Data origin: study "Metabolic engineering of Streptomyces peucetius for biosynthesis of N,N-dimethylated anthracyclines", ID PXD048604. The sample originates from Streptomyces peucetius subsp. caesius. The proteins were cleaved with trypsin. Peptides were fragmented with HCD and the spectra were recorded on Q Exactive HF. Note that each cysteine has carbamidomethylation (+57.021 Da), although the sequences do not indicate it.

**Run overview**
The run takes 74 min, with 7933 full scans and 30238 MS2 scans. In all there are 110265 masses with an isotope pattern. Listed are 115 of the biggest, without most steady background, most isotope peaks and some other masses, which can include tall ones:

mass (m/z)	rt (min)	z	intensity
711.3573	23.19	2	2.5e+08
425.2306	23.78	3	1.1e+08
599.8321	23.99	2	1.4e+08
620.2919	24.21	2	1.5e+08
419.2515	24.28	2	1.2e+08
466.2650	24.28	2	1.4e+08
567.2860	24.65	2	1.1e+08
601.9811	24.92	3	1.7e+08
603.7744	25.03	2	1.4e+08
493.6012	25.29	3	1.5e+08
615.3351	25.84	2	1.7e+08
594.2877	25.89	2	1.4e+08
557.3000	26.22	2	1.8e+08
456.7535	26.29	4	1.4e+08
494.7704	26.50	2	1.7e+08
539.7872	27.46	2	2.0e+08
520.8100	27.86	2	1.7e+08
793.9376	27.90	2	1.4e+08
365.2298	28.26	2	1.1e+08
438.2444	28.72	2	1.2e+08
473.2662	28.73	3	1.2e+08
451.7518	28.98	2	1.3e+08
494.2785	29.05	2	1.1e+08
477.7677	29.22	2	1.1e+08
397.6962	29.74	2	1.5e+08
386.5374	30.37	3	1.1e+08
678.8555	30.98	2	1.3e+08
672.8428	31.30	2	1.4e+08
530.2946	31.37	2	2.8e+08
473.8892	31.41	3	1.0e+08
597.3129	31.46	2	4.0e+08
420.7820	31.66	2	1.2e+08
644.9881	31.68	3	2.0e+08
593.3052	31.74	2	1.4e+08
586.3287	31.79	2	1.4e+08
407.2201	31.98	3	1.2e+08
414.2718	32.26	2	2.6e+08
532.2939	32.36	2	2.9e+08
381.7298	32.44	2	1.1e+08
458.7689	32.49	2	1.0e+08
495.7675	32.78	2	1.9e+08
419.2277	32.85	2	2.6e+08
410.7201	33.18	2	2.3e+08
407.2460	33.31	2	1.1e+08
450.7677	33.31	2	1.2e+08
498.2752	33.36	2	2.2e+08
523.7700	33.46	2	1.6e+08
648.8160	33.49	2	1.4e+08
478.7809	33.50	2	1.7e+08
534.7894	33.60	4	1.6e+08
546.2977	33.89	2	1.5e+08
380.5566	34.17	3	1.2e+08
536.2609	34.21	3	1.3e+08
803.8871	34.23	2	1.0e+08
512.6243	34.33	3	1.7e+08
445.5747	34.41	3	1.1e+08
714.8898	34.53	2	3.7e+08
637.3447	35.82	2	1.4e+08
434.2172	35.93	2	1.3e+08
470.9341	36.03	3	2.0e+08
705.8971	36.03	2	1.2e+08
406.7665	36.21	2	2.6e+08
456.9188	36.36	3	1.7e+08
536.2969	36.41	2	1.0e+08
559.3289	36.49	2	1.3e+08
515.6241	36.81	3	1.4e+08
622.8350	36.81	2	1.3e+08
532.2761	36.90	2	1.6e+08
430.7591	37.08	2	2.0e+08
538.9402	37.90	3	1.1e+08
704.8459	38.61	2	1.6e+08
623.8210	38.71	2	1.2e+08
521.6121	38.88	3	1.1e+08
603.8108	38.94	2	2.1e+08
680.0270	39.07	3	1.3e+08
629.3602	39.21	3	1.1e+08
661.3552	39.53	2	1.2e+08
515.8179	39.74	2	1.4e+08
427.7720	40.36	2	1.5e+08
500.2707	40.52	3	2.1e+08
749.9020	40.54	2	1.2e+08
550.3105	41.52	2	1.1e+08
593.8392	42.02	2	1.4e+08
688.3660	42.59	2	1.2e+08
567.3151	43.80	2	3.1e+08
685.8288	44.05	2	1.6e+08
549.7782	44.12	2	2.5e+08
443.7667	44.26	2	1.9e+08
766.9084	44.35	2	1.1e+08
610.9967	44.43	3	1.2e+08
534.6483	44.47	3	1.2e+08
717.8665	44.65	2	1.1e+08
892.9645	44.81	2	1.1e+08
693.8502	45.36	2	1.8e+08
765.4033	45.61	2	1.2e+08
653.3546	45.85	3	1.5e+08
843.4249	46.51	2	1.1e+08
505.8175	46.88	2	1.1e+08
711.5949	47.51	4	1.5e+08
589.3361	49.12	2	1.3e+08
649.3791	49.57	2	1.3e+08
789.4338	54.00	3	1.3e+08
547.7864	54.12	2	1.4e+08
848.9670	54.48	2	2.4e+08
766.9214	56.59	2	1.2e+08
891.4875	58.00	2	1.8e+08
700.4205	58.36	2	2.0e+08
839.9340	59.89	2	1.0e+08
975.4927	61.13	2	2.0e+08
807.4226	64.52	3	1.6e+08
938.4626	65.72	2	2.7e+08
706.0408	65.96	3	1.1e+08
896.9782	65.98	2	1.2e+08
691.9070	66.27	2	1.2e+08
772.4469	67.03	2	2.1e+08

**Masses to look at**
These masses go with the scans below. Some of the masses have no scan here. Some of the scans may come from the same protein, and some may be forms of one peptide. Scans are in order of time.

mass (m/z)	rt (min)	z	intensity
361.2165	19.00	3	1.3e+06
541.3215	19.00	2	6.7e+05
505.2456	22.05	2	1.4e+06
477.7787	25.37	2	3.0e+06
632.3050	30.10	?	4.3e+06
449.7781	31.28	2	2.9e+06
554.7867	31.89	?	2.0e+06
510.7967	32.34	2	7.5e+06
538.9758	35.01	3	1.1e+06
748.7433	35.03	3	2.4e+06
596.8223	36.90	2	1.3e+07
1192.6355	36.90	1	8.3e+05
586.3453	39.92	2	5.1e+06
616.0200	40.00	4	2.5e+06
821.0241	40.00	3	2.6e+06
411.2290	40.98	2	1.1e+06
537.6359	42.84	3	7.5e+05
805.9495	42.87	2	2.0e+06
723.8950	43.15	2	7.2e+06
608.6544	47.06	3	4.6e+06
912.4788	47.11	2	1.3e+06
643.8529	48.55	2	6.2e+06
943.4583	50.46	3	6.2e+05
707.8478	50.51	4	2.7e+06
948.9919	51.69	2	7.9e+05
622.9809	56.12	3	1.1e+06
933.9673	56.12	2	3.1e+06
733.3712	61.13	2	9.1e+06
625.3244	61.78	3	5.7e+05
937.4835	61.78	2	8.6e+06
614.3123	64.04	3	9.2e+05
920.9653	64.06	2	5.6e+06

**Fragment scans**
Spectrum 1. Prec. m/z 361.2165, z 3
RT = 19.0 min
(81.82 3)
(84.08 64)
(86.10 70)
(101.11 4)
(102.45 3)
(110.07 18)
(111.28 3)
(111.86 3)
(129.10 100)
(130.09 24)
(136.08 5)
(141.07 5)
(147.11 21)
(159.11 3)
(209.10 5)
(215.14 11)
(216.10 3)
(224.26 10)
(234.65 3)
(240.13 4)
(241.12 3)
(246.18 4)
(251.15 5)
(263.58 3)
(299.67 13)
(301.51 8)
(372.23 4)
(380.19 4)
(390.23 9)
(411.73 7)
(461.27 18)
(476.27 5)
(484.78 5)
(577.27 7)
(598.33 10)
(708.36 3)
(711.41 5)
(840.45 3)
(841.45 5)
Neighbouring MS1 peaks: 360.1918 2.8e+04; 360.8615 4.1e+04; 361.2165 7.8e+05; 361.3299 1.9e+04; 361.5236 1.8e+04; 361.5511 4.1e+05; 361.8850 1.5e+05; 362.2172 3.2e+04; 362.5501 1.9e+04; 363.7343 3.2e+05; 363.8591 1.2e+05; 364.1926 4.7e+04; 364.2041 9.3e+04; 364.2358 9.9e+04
Sequences that fit: {"LKEIHAGSVK": "99%"}
Interpreted peaks: 147.11 [y1] | 246.18 [y2] | 390.23 [y4] | 461.27 [y5] | 598.33 [y6] | 299.67 [y6²⁺] | 711.41 [y7] | 840.45 [y8] | 484.78 [y9²⁺] | 129.10 [y1-H2O] | 130.09 [y1-NH3] | 372.23 [y4-H2O] | 411.73 [y8-H2O²⁺] | 476.27 [y9-NH3²⁺] | 209.10 [HA internal] | 216.10 [AGS internal] | 251.15 [IH internal] | 380.19 [EIH internal] | 84.08 [Imm-K-NH3] | 86.10 [Imm-L/I] | 101.11 [Imm-K] | 110.07 [Imm-H]

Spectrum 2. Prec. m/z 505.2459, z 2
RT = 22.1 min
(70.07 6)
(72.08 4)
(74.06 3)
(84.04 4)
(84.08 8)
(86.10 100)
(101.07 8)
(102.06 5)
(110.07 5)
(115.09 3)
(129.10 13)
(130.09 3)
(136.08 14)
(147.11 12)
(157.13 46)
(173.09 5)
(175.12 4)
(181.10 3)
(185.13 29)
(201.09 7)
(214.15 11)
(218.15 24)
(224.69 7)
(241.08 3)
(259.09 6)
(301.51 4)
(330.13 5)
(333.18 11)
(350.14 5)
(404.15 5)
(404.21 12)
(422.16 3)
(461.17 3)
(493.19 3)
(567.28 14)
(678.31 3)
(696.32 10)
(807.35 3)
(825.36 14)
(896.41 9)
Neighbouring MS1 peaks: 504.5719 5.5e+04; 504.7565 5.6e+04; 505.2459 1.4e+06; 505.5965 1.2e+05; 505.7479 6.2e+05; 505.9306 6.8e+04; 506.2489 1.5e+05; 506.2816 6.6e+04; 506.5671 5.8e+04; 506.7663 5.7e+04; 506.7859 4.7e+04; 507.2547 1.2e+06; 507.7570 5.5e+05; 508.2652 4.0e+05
Sequences that fit: {"LAEEYADAK": "99%"}
Interpreted peaks: 147.11 [y1] | 218.15 [y2] | 333.18 [y3] | 404.21 [y4] | 567.28 [y5] | 696.32 [y6] | 825.36 [y7] | 896.41 [y8] | 185.13 [b2] | 129.10 [y1-H2O] | 130.09 [y1-NH3] | 678.31 [y6-H2O] | 807.35 [y7-H2O] | 157.13 [a2] | 173.09 [AE-CO internal] | 201.09 [AE internal] | 241.08 [EE-H2O internal] | 259.09 [EE internal] | 330.13 [AEE internal] | 350.14 [YAD internal] | 404.15 [EEY-H2O internal] | 422.16 [EEY internal] | 84.04 [Imm-E-H2O] | 84.08 [Imm-K-NH3] | 86.10 [Imm-L/I] | 102.06 [Imm-E] | 136.08 [Imm-Y]

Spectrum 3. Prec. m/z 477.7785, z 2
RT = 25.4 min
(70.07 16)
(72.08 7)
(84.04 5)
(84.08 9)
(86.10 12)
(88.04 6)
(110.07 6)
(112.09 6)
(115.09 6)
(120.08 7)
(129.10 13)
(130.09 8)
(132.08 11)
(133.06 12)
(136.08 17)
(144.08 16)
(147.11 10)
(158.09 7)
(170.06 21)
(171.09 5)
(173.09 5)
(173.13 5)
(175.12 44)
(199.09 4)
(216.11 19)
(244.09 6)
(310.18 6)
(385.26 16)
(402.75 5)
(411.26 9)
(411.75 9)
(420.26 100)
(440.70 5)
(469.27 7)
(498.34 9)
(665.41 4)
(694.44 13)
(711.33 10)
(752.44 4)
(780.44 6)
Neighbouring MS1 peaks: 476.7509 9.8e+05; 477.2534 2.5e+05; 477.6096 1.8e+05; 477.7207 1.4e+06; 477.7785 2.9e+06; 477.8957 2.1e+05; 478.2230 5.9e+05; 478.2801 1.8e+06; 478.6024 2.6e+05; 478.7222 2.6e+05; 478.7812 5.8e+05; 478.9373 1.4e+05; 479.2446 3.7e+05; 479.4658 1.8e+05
Sequences that fit: {"DQGRLPLR": "99%"}
Interpreted peaks: 175.12 [y1] | 385.26 [y3] | 498.34 [y4] | 420.26 [y7²⁺] | 244.09 [b2] | 780.44 [b7] | 158.09 [y1-NH3] | 694.44 [y6-NH3] | 411.75 [y7-NH3²⁺] | 88.04 [a1] | 752.44 [a7] | 469.27 [p-NH3²⁺] | 70.07 [Imm-P] | 84.04 [Imm-Q-NH3] | 86.10 [Imm-L/I] | 112.09 [Imm-R-NH3]

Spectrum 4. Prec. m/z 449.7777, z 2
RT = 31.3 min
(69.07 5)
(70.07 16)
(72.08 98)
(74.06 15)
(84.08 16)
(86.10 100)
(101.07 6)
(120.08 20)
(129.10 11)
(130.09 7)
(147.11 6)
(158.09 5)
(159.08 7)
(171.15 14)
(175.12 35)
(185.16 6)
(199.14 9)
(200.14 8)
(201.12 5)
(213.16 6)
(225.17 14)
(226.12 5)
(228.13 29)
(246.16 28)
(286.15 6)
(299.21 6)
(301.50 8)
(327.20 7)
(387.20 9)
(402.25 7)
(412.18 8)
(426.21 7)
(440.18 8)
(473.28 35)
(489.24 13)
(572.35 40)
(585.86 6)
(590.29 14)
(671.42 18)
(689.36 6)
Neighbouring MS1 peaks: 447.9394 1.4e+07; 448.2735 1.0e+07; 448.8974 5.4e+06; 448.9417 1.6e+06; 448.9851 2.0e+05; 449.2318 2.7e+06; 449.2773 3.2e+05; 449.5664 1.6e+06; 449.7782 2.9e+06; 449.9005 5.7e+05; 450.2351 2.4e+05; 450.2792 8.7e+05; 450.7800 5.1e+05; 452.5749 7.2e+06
Sequences that fit: {"GGIVVAVQR": "99%"}
Interpreted peaks: 175.12 [y1] | 402.25 [y3] | 473.28 [y4] | 572.35 [y5] | 671.42 [y6] | 228.13 [b3] | 327.20 [b4] | 158.09 [y1-NH3] | 286.15 [y2-NH3] | 200.14 [a3] | 299.21 [a4] | 171.15 [VV-CO internal] | 185.16 [IV-CO internal] | 199.14 [VV internal] | 213.16 [IV internal] | 72.08 [Imm-V] | 86.10 [Imm-L/I] | 101.07 [Imm-Q]

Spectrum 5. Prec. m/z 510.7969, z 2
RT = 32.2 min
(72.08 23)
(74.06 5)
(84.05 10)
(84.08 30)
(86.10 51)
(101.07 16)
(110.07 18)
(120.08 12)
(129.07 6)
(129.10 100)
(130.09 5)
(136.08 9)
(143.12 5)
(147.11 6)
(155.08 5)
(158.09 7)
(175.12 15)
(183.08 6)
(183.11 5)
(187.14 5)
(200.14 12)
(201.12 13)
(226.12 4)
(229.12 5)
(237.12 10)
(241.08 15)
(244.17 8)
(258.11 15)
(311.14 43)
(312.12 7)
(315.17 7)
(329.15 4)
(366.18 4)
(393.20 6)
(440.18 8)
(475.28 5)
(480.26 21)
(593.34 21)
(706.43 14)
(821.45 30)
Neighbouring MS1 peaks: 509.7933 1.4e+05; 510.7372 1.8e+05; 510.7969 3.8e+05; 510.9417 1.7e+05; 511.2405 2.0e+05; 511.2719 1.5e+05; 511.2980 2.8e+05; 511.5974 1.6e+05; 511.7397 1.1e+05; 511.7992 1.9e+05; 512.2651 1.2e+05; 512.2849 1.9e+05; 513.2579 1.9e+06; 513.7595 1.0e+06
Sequences that fit: {"AKDLIFTGR": "99%"}
Interpreted peaks: 175.12 [y1] | 480.26 [y4] | 593.34 [y5] | 706.43 [y6] | 821.45 [y7] | 475.28 [y8²⁺] | 200.14 [b2] | 315.17 [b3] | 158.09 [y1-NH3] | 183.11 [b2-NH3] | 74.06 [Imm-T] | 84.08 [Imm-K-NH3] | 86.10 [Imm-L/I] | 120.08 [Imm-F]

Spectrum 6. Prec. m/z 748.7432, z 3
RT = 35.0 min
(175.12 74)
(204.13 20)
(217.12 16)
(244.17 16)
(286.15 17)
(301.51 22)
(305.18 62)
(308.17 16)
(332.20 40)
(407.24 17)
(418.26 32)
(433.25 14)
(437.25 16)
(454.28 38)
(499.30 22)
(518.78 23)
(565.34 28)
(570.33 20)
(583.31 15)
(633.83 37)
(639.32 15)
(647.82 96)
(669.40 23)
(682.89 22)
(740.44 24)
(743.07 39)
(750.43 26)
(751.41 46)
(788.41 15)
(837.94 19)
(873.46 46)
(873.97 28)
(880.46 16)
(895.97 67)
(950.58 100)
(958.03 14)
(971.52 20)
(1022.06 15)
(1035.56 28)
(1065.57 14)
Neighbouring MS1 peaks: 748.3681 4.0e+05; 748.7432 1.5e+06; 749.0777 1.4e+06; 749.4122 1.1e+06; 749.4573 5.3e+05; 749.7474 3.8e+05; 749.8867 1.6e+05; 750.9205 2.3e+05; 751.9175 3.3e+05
Sequences that fit: none found

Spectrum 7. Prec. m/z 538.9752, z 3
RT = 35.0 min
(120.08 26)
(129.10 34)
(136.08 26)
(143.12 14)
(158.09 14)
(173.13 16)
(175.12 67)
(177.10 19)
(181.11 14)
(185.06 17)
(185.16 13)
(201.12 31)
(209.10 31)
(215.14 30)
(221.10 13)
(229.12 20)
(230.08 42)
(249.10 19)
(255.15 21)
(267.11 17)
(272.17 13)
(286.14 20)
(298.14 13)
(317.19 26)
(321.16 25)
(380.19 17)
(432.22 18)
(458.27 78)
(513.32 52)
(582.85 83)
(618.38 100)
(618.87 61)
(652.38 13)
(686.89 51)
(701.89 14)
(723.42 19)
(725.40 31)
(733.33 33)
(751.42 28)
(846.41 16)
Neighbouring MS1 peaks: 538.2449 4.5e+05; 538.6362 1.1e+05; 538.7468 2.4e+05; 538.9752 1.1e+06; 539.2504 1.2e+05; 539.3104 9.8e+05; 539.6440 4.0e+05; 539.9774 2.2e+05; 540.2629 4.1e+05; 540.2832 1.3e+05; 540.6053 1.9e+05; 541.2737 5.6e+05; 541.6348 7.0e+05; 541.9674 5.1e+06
Sequences that fit: {"VE(me)HAGLIRPDQLPR": "80%"}
Interpreted peaks: 175.12 [y1] | 272.17 [y2] | 513.32 [y4] | 725.40 [y6] | 582.85 [y10²⁺] | 686.89 [y12²⁺] | 458.27 [y12³⁺] | 380.19 [b3] | 158.09 [y1-NH3] | 255.15 [y2-NH3] | 215.14 [a2] | 181.11 [HA-CO internal] | 209.10 [HA internal]

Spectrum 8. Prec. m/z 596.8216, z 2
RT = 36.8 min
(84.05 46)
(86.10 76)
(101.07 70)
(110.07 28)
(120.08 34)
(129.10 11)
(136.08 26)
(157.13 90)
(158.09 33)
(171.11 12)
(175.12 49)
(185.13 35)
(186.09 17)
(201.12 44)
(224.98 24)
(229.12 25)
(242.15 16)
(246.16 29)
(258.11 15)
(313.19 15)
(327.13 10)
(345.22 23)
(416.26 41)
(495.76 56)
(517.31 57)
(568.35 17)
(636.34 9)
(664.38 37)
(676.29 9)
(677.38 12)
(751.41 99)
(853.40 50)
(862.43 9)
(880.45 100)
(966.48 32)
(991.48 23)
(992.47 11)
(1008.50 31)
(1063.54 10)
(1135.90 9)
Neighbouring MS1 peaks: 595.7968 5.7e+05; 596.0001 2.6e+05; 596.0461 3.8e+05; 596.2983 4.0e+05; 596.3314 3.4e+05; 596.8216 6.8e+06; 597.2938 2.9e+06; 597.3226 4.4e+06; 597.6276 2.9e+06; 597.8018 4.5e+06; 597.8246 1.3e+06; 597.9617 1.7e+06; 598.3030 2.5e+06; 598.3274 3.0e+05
Sequences that fit: {"ALQESFTAVAR": "99%"}
Interpreted peaks: 175.12 [y1] | 246.16 [y2] | 345.22 [y3] | 416.26 [y4] | 517.31 [y5] | 664.38 [y6] | 751.41 [y7] | 880.45 [y8] | 1008.50 [y9] | 185.13 [b2] | 313.19 [b3] | 158.09 [y1-NH3] | 862.43 [y8-H2O] | 991.48 [y9-NH3] | 495.76 [y9-H2O²⁺] | 157.13 [a2] | 171.11 [AV internal] | 242.15 [LQ internal] | 258.11 [QE internal] | 84.05 [Imm-E-H2O] | 86.10 [Imm-L/I] | 101.07 [Imm-Q] | 120.08 [Imm-F]

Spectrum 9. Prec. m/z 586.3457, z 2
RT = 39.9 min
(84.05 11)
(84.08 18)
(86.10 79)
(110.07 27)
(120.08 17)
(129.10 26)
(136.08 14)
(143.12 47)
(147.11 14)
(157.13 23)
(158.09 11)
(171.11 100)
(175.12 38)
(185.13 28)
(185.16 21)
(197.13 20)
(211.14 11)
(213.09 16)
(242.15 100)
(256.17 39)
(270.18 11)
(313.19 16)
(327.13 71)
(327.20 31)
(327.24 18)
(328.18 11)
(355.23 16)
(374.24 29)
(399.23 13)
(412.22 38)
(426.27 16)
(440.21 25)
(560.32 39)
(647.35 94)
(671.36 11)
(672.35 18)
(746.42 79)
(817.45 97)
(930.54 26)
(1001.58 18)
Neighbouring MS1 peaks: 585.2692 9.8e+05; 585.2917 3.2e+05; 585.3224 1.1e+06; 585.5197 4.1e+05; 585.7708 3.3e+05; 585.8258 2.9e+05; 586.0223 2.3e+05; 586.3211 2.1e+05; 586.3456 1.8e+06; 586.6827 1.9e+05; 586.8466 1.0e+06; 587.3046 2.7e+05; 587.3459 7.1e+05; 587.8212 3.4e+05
Sequences that fit: {"VAALAVSGLTNR": "99%"}
Interpreted peaks: 175.12 [y1] | 560.32 [y5] | 647.35 [y6] | 746.42 [y7] | 817.45 [y8] | 930.54 [y9] | 1001.58 [y10] | 171.11 [b2] | 242.15 [b3] | 355.23 [b4] | 426.27 [b5] | 158.09 [y1-NH3] | 143.12 [a2] | 327.24 [a4] | 157.13 [AL-CO internal] | 185.13 [AL internal] | 256.17 [AAL internal] | 86.10 [Imm-L/I]

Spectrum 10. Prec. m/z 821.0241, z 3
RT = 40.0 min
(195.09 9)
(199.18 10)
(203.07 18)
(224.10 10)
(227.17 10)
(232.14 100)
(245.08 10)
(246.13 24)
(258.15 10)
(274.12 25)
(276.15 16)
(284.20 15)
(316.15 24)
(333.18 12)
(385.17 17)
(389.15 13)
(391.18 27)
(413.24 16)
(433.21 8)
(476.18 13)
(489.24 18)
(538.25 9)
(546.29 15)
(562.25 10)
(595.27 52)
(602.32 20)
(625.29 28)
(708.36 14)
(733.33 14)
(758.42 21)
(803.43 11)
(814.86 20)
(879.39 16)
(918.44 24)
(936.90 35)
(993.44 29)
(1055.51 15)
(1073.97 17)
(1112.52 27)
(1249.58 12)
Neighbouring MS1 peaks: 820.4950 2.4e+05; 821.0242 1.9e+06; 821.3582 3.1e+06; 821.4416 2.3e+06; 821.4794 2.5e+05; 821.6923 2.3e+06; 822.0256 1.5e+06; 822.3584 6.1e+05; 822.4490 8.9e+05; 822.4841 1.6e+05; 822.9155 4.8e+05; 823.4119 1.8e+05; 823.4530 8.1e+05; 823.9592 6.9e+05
Sequences that fit: {"SDLCLDEYTDHGHCGVLAADGR": "99%"}
Interpreted peaks: 232.14 [y2] | 489.24 [y5] | 602.32 [y6] | 758.42 [y8] | 918.44 [y9] | 1055.51 [y10] | 1112.52 [y11] | 1249.58 [y12] | 625.29 [y12²⁺] | 733.33 [y14²⁺] | 814.86 [y15²⁺] | 879.39 [y16²⁺] | 936.90 [y17²⁺] | 993.44 [y18²⁺] | 203.07 [b2] | 316.15 [b3] | 476.18 [b4] | 195.09 [HG internal] | 245.08 [DE internal] | 246.13 [LC-CO internal] | 274.12 [LC internal] | 284.20 [VLA internal] | 389.15 [DLC internal]

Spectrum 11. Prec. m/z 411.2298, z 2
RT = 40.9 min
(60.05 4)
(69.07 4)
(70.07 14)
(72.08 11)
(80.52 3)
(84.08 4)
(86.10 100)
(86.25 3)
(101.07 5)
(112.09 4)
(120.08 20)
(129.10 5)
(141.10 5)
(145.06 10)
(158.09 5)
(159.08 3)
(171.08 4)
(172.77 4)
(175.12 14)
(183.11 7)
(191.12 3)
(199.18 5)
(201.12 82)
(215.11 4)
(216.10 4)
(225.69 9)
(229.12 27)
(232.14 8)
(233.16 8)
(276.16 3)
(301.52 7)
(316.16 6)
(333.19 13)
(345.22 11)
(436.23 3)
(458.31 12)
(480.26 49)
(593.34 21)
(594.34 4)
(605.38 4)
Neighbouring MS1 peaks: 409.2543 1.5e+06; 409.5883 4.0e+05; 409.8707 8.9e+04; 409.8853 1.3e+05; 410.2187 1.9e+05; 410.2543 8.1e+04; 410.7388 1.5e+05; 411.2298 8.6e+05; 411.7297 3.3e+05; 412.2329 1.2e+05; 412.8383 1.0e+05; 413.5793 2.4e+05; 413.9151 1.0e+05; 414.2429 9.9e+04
Against scan 5, the neutral mass is about 199.13 Da lighter. The peaks in common include scan 5's y1, y4 and y5.
Sequences that fit: {"DLIFTGR": "99%"}
Interpreted peaks: 175.12 [y1] | 232.14 [y2] | 333.19 [y3] | 480.26 [y4] | 593.34 [y5] | 229.12 [b2] | 158.09 [y1-NH3] | 215.11 [y2-NH3] | 316.16 [y3-NH3] | 201.12 [a2] | 159.08 [TG internal] | 86.10 [Imm-L/I] | 112.09 [Imm-R-NH3] | 120.08 [Imm-F]

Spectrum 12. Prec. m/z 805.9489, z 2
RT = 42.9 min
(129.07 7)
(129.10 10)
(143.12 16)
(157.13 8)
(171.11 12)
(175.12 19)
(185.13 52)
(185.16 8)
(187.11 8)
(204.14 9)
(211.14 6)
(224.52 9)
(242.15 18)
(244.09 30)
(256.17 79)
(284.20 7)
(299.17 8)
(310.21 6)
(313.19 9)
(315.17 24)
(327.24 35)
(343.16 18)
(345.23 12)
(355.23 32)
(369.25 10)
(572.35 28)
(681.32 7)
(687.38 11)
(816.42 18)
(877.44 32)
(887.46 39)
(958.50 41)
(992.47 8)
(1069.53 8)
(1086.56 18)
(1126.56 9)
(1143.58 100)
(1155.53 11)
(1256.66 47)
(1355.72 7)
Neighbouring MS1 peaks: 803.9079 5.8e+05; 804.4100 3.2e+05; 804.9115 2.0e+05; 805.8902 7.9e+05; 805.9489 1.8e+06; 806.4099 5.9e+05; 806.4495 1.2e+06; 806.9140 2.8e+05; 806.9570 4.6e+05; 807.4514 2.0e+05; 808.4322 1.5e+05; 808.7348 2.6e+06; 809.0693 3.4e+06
Sequences that fit: {"LAAVLGQAAEDQVAVR": "99%"}
Interpreted peaks: 175.12 [y1] | 345.23 [y3] | 572.35 [y5] | 687.38 [y6] | 816.42 [y7] | 887.46 [y8] | 958.50 [y9] | 1086.56 [y10] | 1143.58 [y11] | 1256.66 [y12] | 1355.72 [y13] | 185.13 [b2] | 256.17 [b3] | 355.23 [b4] | 1069.53 [y10-NH3] | 1126.56 [y11-NH3] | 157.13 [a2] | 327.24 [a4] | 143.12 [AV-CO internal] | 171.11 [AV internal] | 242.15 [AAV internal] | 284.20 [AVL internal] | 299.17 [LGQ internal]
Probably mixed in: GADVIYDPVGGDAYAK [z=2] - 129.07 [b2] | 244.09 [b3] | 343.16 [b4] | 877.44 [y9] | 992.47 [y10] | 1155.53 [y11]

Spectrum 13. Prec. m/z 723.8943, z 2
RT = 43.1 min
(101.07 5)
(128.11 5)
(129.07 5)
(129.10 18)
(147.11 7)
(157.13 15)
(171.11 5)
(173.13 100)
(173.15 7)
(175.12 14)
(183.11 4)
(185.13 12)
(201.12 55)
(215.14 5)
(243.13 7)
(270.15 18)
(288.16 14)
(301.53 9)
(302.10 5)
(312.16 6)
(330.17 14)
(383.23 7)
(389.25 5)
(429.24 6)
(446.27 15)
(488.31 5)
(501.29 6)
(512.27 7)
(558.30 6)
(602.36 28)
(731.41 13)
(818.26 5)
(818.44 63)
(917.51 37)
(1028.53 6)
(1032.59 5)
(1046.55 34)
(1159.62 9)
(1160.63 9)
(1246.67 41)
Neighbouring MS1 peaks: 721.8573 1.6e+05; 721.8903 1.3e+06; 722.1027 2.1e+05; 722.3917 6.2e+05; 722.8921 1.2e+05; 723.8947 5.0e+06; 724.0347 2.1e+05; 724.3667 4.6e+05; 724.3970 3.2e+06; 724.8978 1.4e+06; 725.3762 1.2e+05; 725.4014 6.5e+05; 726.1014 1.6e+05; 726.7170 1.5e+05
Sequences that fit: {"TVSLEVSEGVGTIR": "99%"}
Interpreted peaks: 175.12 [y1] | 389.25 [y3] | 446.27 [y4] | 602.36 [y6] | 731.41 [y7] | 818.44 [y8] | 917.51 [y9] | 1046.55 [y10] | 1159.62 [y11] | 1246.67 [y12] | 201.12 [b2] | 288.16 [b3] | 1028.53 [y10-H2O] | 183.11 [b2-H2O] | 270.15 [b3-H2O] | 383.23 [b4-H2O] | 512.27 [b5-H2O] | 173.13 [a2] | 215.14 [TI internal] | 243.13 [LE internal] | 312.16 [SLE-H2O internal] | 330.17 [SLE internal] | 429.24 [VSLE internal] | 1160.63 [y11 M+1]

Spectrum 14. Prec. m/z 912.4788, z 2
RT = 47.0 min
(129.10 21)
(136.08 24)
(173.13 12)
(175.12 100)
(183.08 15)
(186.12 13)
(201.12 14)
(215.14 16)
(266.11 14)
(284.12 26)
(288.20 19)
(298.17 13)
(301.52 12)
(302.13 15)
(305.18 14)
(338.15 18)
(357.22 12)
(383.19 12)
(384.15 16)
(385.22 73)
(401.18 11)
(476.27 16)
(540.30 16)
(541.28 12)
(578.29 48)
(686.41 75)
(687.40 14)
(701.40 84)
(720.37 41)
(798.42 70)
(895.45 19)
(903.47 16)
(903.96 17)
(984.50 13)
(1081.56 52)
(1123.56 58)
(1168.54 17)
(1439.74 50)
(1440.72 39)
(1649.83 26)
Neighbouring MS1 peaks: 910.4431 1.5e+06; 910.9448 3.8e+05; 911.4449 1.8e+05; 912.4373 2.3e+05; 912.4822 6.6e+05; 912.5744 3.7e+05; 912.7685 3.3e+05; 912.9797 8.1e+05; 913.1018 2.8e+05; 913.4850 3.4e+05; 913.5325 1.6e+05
Sequences that fit: {"LDRPPMNALDIAVQDR": "90%"}
Interpreted peaks: 175.12 [y1] | 701.40 [y6] | 1439.74 [y13] | 720.37 [y13²⁺] | 798.42 [y14²⁺] | 385.22 [b3] | 895.45 [b8] | 1123.56 [b10] | 1649.83 [b15] | 401.18 [y3-NH3] | 201.12 [a2] | 357.22 [a3] | 903.47 [p-H2O²⁺] | 903.96 [p-NH3²⁺]

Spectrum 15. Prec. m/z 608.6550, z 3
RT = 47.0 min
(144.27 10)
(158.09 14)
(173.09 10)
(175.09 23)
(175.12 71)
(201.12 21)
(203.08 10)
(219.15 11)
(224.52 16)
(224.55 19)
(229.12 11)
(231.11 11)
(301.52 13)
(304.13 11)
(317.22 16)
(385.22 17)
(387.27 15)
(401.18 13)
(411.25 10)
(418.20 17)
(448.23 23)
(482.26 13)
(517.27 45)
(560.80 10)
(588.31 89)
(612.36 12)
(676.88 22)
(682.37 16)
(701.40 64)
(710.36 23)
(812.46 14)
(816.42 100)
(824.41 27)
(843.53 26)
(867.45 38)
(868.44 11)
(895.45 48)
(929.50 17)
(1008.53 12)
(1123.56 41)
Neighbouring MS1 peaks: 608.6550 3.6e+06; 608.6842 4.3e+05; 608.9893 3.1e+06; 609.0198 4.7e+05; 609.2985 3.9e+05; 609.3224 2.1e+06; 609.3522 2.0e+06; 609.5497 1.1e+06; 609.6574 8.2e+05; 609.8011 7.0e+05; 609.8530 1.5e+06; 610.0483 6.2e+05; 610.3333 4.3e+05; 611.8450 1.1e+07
Same neutral mass as scan 14, in a different charge state and at about the same time. Recurring here: that scan's b3, b8, b10, y1 and y6.
Sequences that fit: {"LDRPPMNALDIAVQDR": "99%"}
Interpreted peaks: 175.12 [y1] | 418.20 [y3] | 517.27 [y4] | 588.31 [y5] | 701.40 [y6] | 816.42 [y7] | 929.50 [y8] | 229.12 [b2] | 385.22 [b3] | 710.36 [b6] | 824.41 [b7] | 895.45 [b8] | 448.23 [b8²⁺] | 1008.53 [b9] | 1123.56 [b10] | 158.09 [y1-NH3] | 401.18 [y3-NH3] | 201.12 [a2] | 682.37 [a6] | 867.45 [a8]

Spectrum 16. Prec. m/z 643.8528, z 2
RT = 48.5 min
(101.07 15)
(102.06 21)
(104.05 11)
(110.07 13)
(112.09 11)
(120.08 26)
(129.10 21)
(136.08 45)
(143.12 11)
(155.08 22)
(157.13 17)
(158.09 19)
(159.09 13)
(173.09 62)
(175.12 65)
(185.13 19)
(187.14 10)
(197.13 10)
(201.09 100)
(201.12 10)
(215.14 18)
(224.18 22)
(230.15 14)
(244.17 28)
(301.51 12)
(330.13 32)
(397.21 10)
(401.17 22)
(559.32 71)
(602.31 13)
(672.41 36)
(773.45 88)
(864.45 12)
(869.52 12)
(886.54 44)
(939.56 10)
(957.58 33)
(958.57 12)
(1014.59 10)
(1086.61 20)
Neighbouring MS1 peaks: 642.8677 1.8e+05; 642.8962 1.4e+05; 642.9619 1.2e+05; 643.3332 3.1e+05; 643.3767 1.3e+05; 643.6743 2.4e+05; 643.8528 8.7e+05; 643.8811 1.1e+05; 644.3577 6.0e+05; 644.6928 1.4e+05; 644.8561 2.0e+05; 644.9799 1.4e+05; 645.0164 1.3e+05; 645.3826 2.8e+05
Sequences that fit: {"AEEALTLGLVDR": "99%"}
Interpreted peaks: 175.12 [y1] | 559.32 [y5] | 672.41 [y6] | 773.45 [y7] | 886.54 [y8] | 957.58 [y9] | 1086.61 [y10] | 201.09 [b2] | 330.13 [b3] | 401.17 [b4] | 158.09 [y1-NH3] | 939.56 [y9-H2O] | 173.09 [a2] | 157.13 [AL-CO internal] | 185.13 [AL internal] | 187.14 [LT-CO internal] | 197.13 [LT-H2O internal] | 215.14 [LT internal] | 102.06 [Imm-E] | 112.09 [Imm-R-NH3]

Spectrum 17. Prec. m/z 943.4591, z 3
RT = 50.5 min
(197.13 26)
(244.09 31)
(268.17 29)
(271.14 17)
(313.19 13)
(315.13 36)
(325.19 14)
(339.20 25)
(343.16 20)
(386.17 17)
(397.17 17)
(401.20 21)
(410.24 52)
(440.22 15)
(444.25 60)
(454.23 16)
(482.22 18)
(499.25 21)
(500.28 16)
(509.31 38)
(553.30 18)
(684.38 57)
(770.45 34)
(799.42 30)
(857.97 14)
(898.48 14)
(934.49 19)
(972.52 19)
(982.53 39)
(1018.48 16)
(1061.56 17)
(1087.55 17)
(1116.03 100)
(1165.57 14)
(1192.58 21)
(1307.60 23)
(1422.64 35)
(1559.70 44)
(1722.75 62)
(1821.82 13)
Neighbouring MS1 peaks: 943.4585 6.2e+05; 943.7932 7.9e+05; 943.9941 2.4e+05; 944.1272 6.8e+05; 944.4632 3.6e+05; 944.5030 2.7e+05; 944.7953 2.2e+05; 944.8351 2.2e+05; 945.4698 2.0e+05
Sequences that fit: {"LAANEVPVAAAVYHDDMYVDTAHSLR": "90%"}
Interpreted peaks: 684.38 [y6] | 799.42 [y7] | 898.48 [y8] | 1061.56 [y9] | 1192.58 [y10] | 1307.60 [y11] | 1422.64 [y12] | 1559.70 [y13] | 1722.75 [y14] | 1821.82 [y15] | 1116.03 [y20²⁺] | 1165.57 [y21²⁺] | 499.25 [b5] | 482.22 [b5-NH3] | 197.13 [VP internal] | 244.09 [NE internal] | 268.17 [PVA internal] | 313.19 [VAAA internal] | 315.13 [ANE internal] | 339.20 [PVAA internal] | 343.16 [NEV internal] | 386.17 [AANE internal] | 410.24 [PVAAA internal] | 440.22 [NEVP internal] | 509.31 [PVAAAV internal]

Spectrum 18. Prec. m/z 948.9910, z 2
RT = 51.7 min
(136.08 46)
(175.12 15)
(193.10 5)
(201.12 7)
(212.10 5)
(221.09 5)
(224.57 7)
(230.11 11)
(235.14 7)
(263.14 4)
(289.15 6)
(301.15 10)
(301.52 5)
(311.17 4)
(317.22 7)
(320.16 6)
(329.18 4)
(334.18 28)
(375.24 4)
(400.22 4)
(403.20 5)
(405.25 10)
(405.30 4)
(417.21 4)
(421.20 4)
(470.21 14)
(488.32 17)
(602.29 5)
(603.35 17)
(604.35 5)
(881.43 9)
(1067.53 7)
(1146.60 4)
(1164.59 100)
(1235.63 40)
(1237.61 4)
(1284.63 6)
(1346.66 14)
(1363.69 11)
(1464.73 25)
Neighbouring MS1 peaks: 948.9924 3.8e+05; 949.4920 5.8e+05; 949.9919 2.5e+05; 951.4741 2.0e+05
Sequences that fit: {"IGYVTQAPSVYDDLTVR": "99%"}
Interpreted peaks: 175.12 [y1] | 375.24 [y3] | 488.32 [y4] | 603.35 [y5] | 881.43 [y7] | 1067.53 [y9] | 1164.59 [y10] | 1235.63 [y11] | 1363.69 [y12] | 1464.73 [y13] | 334.18 [b3] | 1346.66 [y12-NH3] | 193.10 [GY-CO internal] | 201.12 [VT internal] | 212.10 [TQ-H2O internal] | 221.09 [GY internal] | 230.11 [TQ internal] | 235.14 [YV-CO internal] | 263.14 [YV internal] | 301.15 [TQA internal] | 311.17 [VTQ-H2O internal] | 320.16 [GYV internal] | 329.18 [VTQ internal] | 400.22 [VTQA internal] | 136.08 [Imm-Y]

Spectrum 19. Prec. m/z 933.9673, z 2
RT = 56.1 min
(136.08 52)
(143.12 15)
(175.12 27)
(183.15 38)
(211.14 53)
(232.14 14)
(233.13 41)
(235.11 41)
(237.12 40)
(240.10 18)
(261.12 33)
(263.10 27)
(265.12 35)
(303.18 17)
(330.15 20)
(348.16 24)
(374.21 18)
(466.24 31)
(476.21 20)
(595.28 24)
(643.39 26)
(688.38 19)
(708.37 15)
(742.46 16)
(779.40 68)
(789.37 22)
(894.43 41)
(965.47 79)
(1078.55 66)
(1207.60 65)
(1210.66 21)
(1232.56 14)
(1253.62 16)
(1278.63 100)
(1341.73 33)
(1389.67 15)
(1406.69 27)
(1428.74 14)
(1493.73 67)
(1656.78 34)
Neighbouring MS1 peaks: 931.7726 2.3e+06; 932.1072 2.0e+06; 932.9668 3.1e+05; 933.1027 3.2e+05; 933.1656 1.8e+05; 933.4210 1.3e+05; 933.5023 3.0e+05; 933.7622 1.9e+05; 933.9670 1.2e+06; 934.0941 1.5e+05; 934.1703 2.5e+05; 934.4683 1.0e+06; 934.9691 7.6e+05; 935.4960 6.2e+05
Sequences that fit: {"LPYSQAELADAIEYAGR": "99%"}
Interpreted peaks: 175.12 [y1] | 232.14 [y2] | 303.18 [y3] | 466.24 [y4] | 595.28 [y5] | 708.37 [y6] | 779.40 [y7] | 894.43 [y8] | 965.47 [y9] | 1078.55 [y10] | 1207.60 [y11] | 1278.63 [y12] | 1406.69 [y13] | 1493.73 [y14] | 1656.78 [y15] | 211.14 [b2] | 374.21 [b3] | 789.37 [b7] | 1389.67 [y13-NH3] | 183.15 [a2] | 233.13 [PY-CO internal] | 235.11 [YA internal] | 261.12 [PY internal] | 330.15 [PYS-H2O internal] | 348.16 [PYS internal] | 476.21 [PYSQ internal] | 136.08 [Imm-Y]

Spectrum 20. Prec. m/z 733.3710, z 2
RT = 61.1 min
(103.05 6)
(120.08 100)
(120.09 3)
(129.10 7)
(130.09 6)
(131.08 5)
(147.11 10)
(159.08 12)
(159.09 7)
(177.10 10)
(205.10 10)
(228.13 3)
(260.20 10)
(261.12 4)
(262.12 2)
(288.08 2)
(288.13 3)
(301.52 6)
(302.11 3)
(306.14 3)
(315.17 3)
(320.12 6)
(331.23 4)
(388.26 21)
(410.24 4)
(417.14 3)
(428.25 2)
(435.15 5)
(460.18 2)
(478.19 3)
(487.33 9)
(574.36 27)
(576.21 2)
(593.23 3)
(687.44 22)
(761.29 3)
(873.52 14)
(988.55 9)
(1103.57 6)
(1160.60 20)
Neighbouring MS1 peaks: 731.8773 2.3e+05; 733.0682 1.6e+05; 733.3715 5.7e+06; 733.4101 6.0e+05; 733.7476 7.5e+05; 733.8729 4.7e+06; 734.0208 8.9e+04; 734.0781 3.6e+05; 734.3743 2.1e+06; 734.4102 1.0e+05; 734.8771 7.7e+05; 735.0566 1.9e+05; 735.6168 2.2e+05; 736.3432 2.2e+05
Sequences that fit: {"TGFGDDWLSVGALK": "99%"}
Interpreted peaks: 147.11 [y1] | 260.20 [y2] | 331.23 [y3] | 388.26 [y4] | 487.33 [y5] | 574.36 [y6] | 687.44 [y7] | 873.52 [y8] | 988.55 [y9] | 1103.57 [y10] | 1160.60 [y11] | 159.08 [b2] | 306.14 [b3] | 478.19 [b5] | 129.10 [y1-H2O] | 130.09 [y1-NH3] | 428.25 [y8-H2O²⁺] | 288.13 [b3-H2O] | 460.18 [b5-H2O] | 761.29 [b7-H2O] | 131.08 [a2] | 177.10 [GF-CO internal] | 205.10 [GF internal] | 228.13 [VGA internal] | 262.12 [GFG internal] | 288.08 [GDD internal] | 302.11 [DW internal] | 315.17 [SVGA internal] | 320.12 [FGD internal] | 417.14 [DDW internal] | 435.15 [FGDD internal] | 120.08 [Imm-F] | 159.09 [Imm-W]

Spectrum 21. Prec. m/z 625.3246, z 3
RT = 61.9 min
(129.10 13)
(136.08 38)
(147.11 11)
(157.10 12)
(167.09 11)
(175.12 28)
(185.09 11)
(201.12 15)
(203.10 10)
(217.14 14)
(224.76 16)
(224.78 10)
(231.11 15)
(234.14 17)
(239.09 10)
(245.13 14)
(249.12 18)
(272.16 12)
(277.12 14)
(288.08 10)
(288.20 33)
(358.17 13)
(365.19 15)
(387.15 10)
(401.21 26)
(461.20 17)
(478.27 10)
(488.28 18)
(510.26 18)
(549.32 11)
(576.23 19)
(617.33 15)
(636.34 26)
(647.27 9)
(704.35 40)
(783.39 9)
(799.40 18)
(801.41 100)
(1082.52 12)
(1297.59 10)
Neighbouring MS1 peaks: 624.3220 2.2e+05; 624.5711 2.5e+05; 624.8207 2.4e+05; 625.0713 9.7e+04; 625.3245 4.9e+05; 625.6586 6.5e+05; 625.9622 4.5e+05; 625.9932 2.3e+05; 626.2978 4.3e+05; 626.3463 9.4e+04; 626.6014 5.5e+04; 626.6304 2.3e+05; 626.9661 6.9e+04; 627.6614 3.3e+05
Sequences that fit: {"LSLPFTDDAIPSEAELR": "90%"}
Interpreted peaks: 175.12 [y1] | 288.20 [y2] | 488.28 [y4] | 617.33 [y5] | 704.35 [y6] | 801.41 [y7] | 401.21 [y7²⁺] | 201.12 [b2] | 461.20 [PFTD internal] | 576.23 [PFTDD internal] | 647.27 [PFTDDA internal]
Probably mixed in: EFVGDDIATEYSALMSK [z=3] - 147.11 [y1] | 234.14 [y2] | 277.12 [b2] | 365.19 [y3] | 478.27 [y4] | 636.34 [y6] | 799.40 [y7]

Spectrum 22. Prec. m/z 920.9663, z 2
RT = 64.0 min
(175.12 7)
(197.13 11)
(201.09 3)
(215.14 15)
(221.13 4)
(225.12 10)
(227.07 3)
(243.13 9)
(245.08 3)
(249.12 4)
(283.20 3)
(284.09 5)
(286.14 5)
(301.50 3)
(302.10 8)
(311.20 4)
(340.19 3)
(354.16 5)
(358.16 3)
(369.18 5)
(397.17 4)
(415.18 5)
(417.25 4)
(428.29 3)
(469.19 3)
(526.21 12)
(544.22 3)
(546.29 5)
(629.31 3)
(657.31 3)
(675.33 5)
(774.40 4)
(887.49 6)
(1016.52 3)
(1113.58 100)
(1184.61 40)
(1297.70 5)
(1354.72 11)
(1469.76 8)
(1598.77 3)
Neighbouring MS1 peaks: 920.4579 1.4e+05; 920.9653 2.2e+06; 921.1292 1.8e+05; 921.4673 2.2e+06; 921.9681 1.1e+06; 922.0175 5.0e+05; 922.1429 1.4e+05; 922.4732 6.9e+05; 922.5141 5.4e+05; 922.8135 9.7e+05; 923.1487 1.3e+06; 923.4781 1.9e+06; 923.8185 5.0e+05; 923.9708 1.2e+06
Sequences that fit: {"ELEDGLAPELVEELER": "99%"}
Interpreted peaks: 175.12 [y1] | 417.25 [y3] | 546.29 [y4] | 675.33 [y5] | 774.40 [y6] | 887.49 [y7] | 1016.52 [y8] | 1113.58 [y9] | 1184.61 [y10] | 1297.70 [y11] | 1354.72 [y12] | 1469.76 [y13] | 243.13 [b2] | 544.22 [b5] | 657.31 [b6] | 225.12 [b2-H2O] | 354.16 [b3-H2O] | 469.19 [b4-H2O] | 526.21 [b5-H2O] | 215.14 [a2] | 629.31 [a6] | 227.07 [ED-H2O internal] | 245.08 [ED internal] | 284.09 [EDG-H2O internal] | 286.14 [DGL internal] | 302.10 [EDG internal] | 340.19 [PEL internal] | 358.16 [LED internal]

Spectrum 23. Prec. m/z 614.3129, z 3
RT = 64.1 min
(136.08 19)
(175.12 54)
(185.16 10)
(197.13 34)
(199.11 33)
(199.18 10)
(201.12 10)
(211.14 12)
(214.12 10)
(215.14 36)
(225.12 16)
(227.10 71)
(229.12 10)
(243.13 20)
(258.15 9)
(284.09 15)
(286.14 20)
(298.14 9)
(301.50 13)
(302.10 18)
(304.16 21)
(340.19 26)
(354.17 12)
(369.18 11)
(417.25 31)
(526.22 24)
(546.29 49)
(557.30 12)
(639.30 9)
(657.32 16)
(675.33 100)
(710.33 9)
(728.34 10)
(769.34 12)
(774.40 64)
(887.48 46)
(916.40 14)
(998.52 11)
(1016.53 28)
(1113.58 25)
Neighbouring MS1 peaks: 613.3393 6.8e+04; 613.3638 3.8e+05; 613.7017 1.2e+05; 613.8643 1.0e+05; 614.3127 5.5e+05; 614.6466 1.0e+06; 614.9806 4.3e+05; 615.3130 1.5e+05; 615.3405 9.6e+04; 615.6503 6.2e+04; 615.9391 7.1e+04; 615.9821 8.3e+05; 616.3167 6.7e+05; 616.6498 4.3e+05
Same neutral mass as scan 22, in a different charge state and at about the same time. Recurring here: that scan's y1, y3, y4, y5, y6, y7, y8 and y9.
Sequences that fit: {"ELEDGLAPELVEELER": "99%"}
Interpreted peaks: 175.12 [y1] | 304.16 [y2] | 417.25 [y3] | 546.29 [y4] | 675.33 [y5] | 774.40 [y6] | 887.48 [y7] | 1016.53 [y8] | 1113.58 [y9] | 557.30 [y9²⁺] | 243.13 [b2] | 657.32 [b6] | 728.34 [b7] | 998.52 [y8-H2O] | 225.12 [b2-H2O] | 354.17 [b3-H2O] | 526.22 [b5-H2O] | 639.30 [b6-H2O] | 710.33 [b7-H2O] | 215.14 [a2] | 199.11 [PE-CO internal] | 201.12 [VE-CO internal] | 227.10 [PE internal] | 229.12 [VE internal] | 284.09 [EDG-H2O internal] | 286.14 [DGL internal] | 298.14 [APE internal] | 302.10 [EDG internal] | 340.19 [PEL internal]

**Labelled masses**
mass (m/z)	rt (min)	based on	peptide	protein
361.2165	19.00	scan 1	LKEIHAGSVK	Bacterial proteasome activator (A0ABY6IHT4)
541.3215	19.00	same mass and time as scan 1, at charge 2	LKEIHAGSVK	Bacterial proteasome activator (A0ABY6IHT4)
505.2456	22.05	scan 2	LAEEYADAK	-
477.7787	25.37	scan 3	DQGRLPLR	Amidohydrolase (A0ABY6IHP6)
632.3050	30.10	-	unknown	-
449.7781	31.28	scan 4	GGIVVAVQR	ftsY
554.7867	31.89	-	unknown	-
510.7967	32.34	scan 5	AKDLIFTGR	Enoyl-CoA hydratase-related protein (A0ABY6IED3)
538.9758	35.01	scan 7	VE(me)HAGLIRPDQLPR (uncertain)	Amidohydrolase (A0ABY6IHP6), if the peptide is right
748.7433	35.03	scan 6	unknown	-
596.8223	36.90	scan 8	ALQESFTAVAR	Enoyl-CoA hydratase-related protein (A0ABY6IED3)
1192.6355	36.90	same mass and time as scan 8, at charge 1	ALQESFTAVAR	Enoyl-CoA hydratase-related protein (A0ABY6IED3)
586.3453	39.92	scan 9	VAALAVSGLTNR	-
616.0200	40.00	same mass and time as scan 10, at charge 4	SDLCLDEYTDHGHCGVLAADGR	-
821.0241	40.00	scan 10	SDLCLDEYTDHGHCGVLAADGR	-
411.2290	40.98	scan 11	DLIFTGR	Enoyl-CoA hydratase-related protein (A0ABY6IED3)
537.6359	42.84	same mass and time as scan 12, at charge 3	LAAVLGQAAEDQVAVR	-
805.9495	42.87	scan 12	LAAVLGQAAEDQVAVR	-
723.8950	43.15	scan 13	TVSLEVSEGVGTIR	Enoyl-CoA hydratase-related protein (A0ABY6IED3)
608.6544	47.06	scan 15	LDRPPMNALDIAVQDR	Enoyl-CoA hydratase-related protein (A0ABY6IED3)
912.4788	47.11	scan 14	LDRPPMNALDIAVQDR	Enoyl-CoA hydratase-related protein (A0ABY6IED3)
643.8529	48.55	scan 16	AEEALTLGLVDR	Enoyl-CoA hydratase-related protein (A0ABY6IED3)
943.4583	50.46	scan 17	LAANEVPVAAAVYHDDMYVDTAHSLR	-
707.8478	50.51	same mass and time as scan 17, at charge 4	LAANEVPVAAAVYHDDMYVDTAHSLR	-
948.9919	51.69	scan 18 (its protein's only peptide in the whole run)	IGYVTQAPSVYDDLTVR	ABC transporter ATP-binding protein (A0ABY6I9L9) (rests on one peptide)
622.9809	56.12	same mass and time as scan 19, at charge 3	LPYSQAELADAIEYAGR	Amidohydrolase (A0ABY6IHP6)
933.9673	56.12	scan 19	LPYSQAELADAIEYAGR	Amidohydrolase (A0ABY6IHP6)
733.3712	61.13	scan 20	TGFGDDWLSVGALK	Amidohydrolase (A0ABY6IHP6)
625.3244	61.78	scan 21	LSLPFTDDAIPSEAELR	Bacterial proteasome activator (A0ABY6IHT4)
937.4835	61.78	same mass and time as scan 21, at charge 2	LSLPFTDDAIPSEAELR	Bacterial proteasome activator (A0ABY6IHT4)
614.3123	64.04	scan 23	ELEDGLAPELVEELER	Bacterial proteasome activator (A0ABY6IHT4)
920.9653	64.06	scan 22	ELEDGLAPELVEELER	Bacterial proteasome activator (A0ABY6IHT4)

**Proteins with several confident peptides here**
- Scans 1, 21, 22 and 23: 3 peptides of Bacterial proteasome activator (OGH68_18915, A0ABY6IHT4). These scans cover residues 74-116 of its 178 residues.
- Scans 3, 19 and 20: 3 peptides of Amidohydrolase (OGH68_30865, A0ABY6IHP6). These scans cover residues 176-192, 227-234 and 265-278 of its 526 residues. Scan 7 may belong here too.
- Scans 5, 8, 11, 13, 14, 15 and 16: 6 peptides of Enoyl-CoA hydratase-related protein (OGH68_25760, A0ABY6IED3). These scans cover residues 2-31, 80-90, 153-161 and 165-176 of its 255 residues.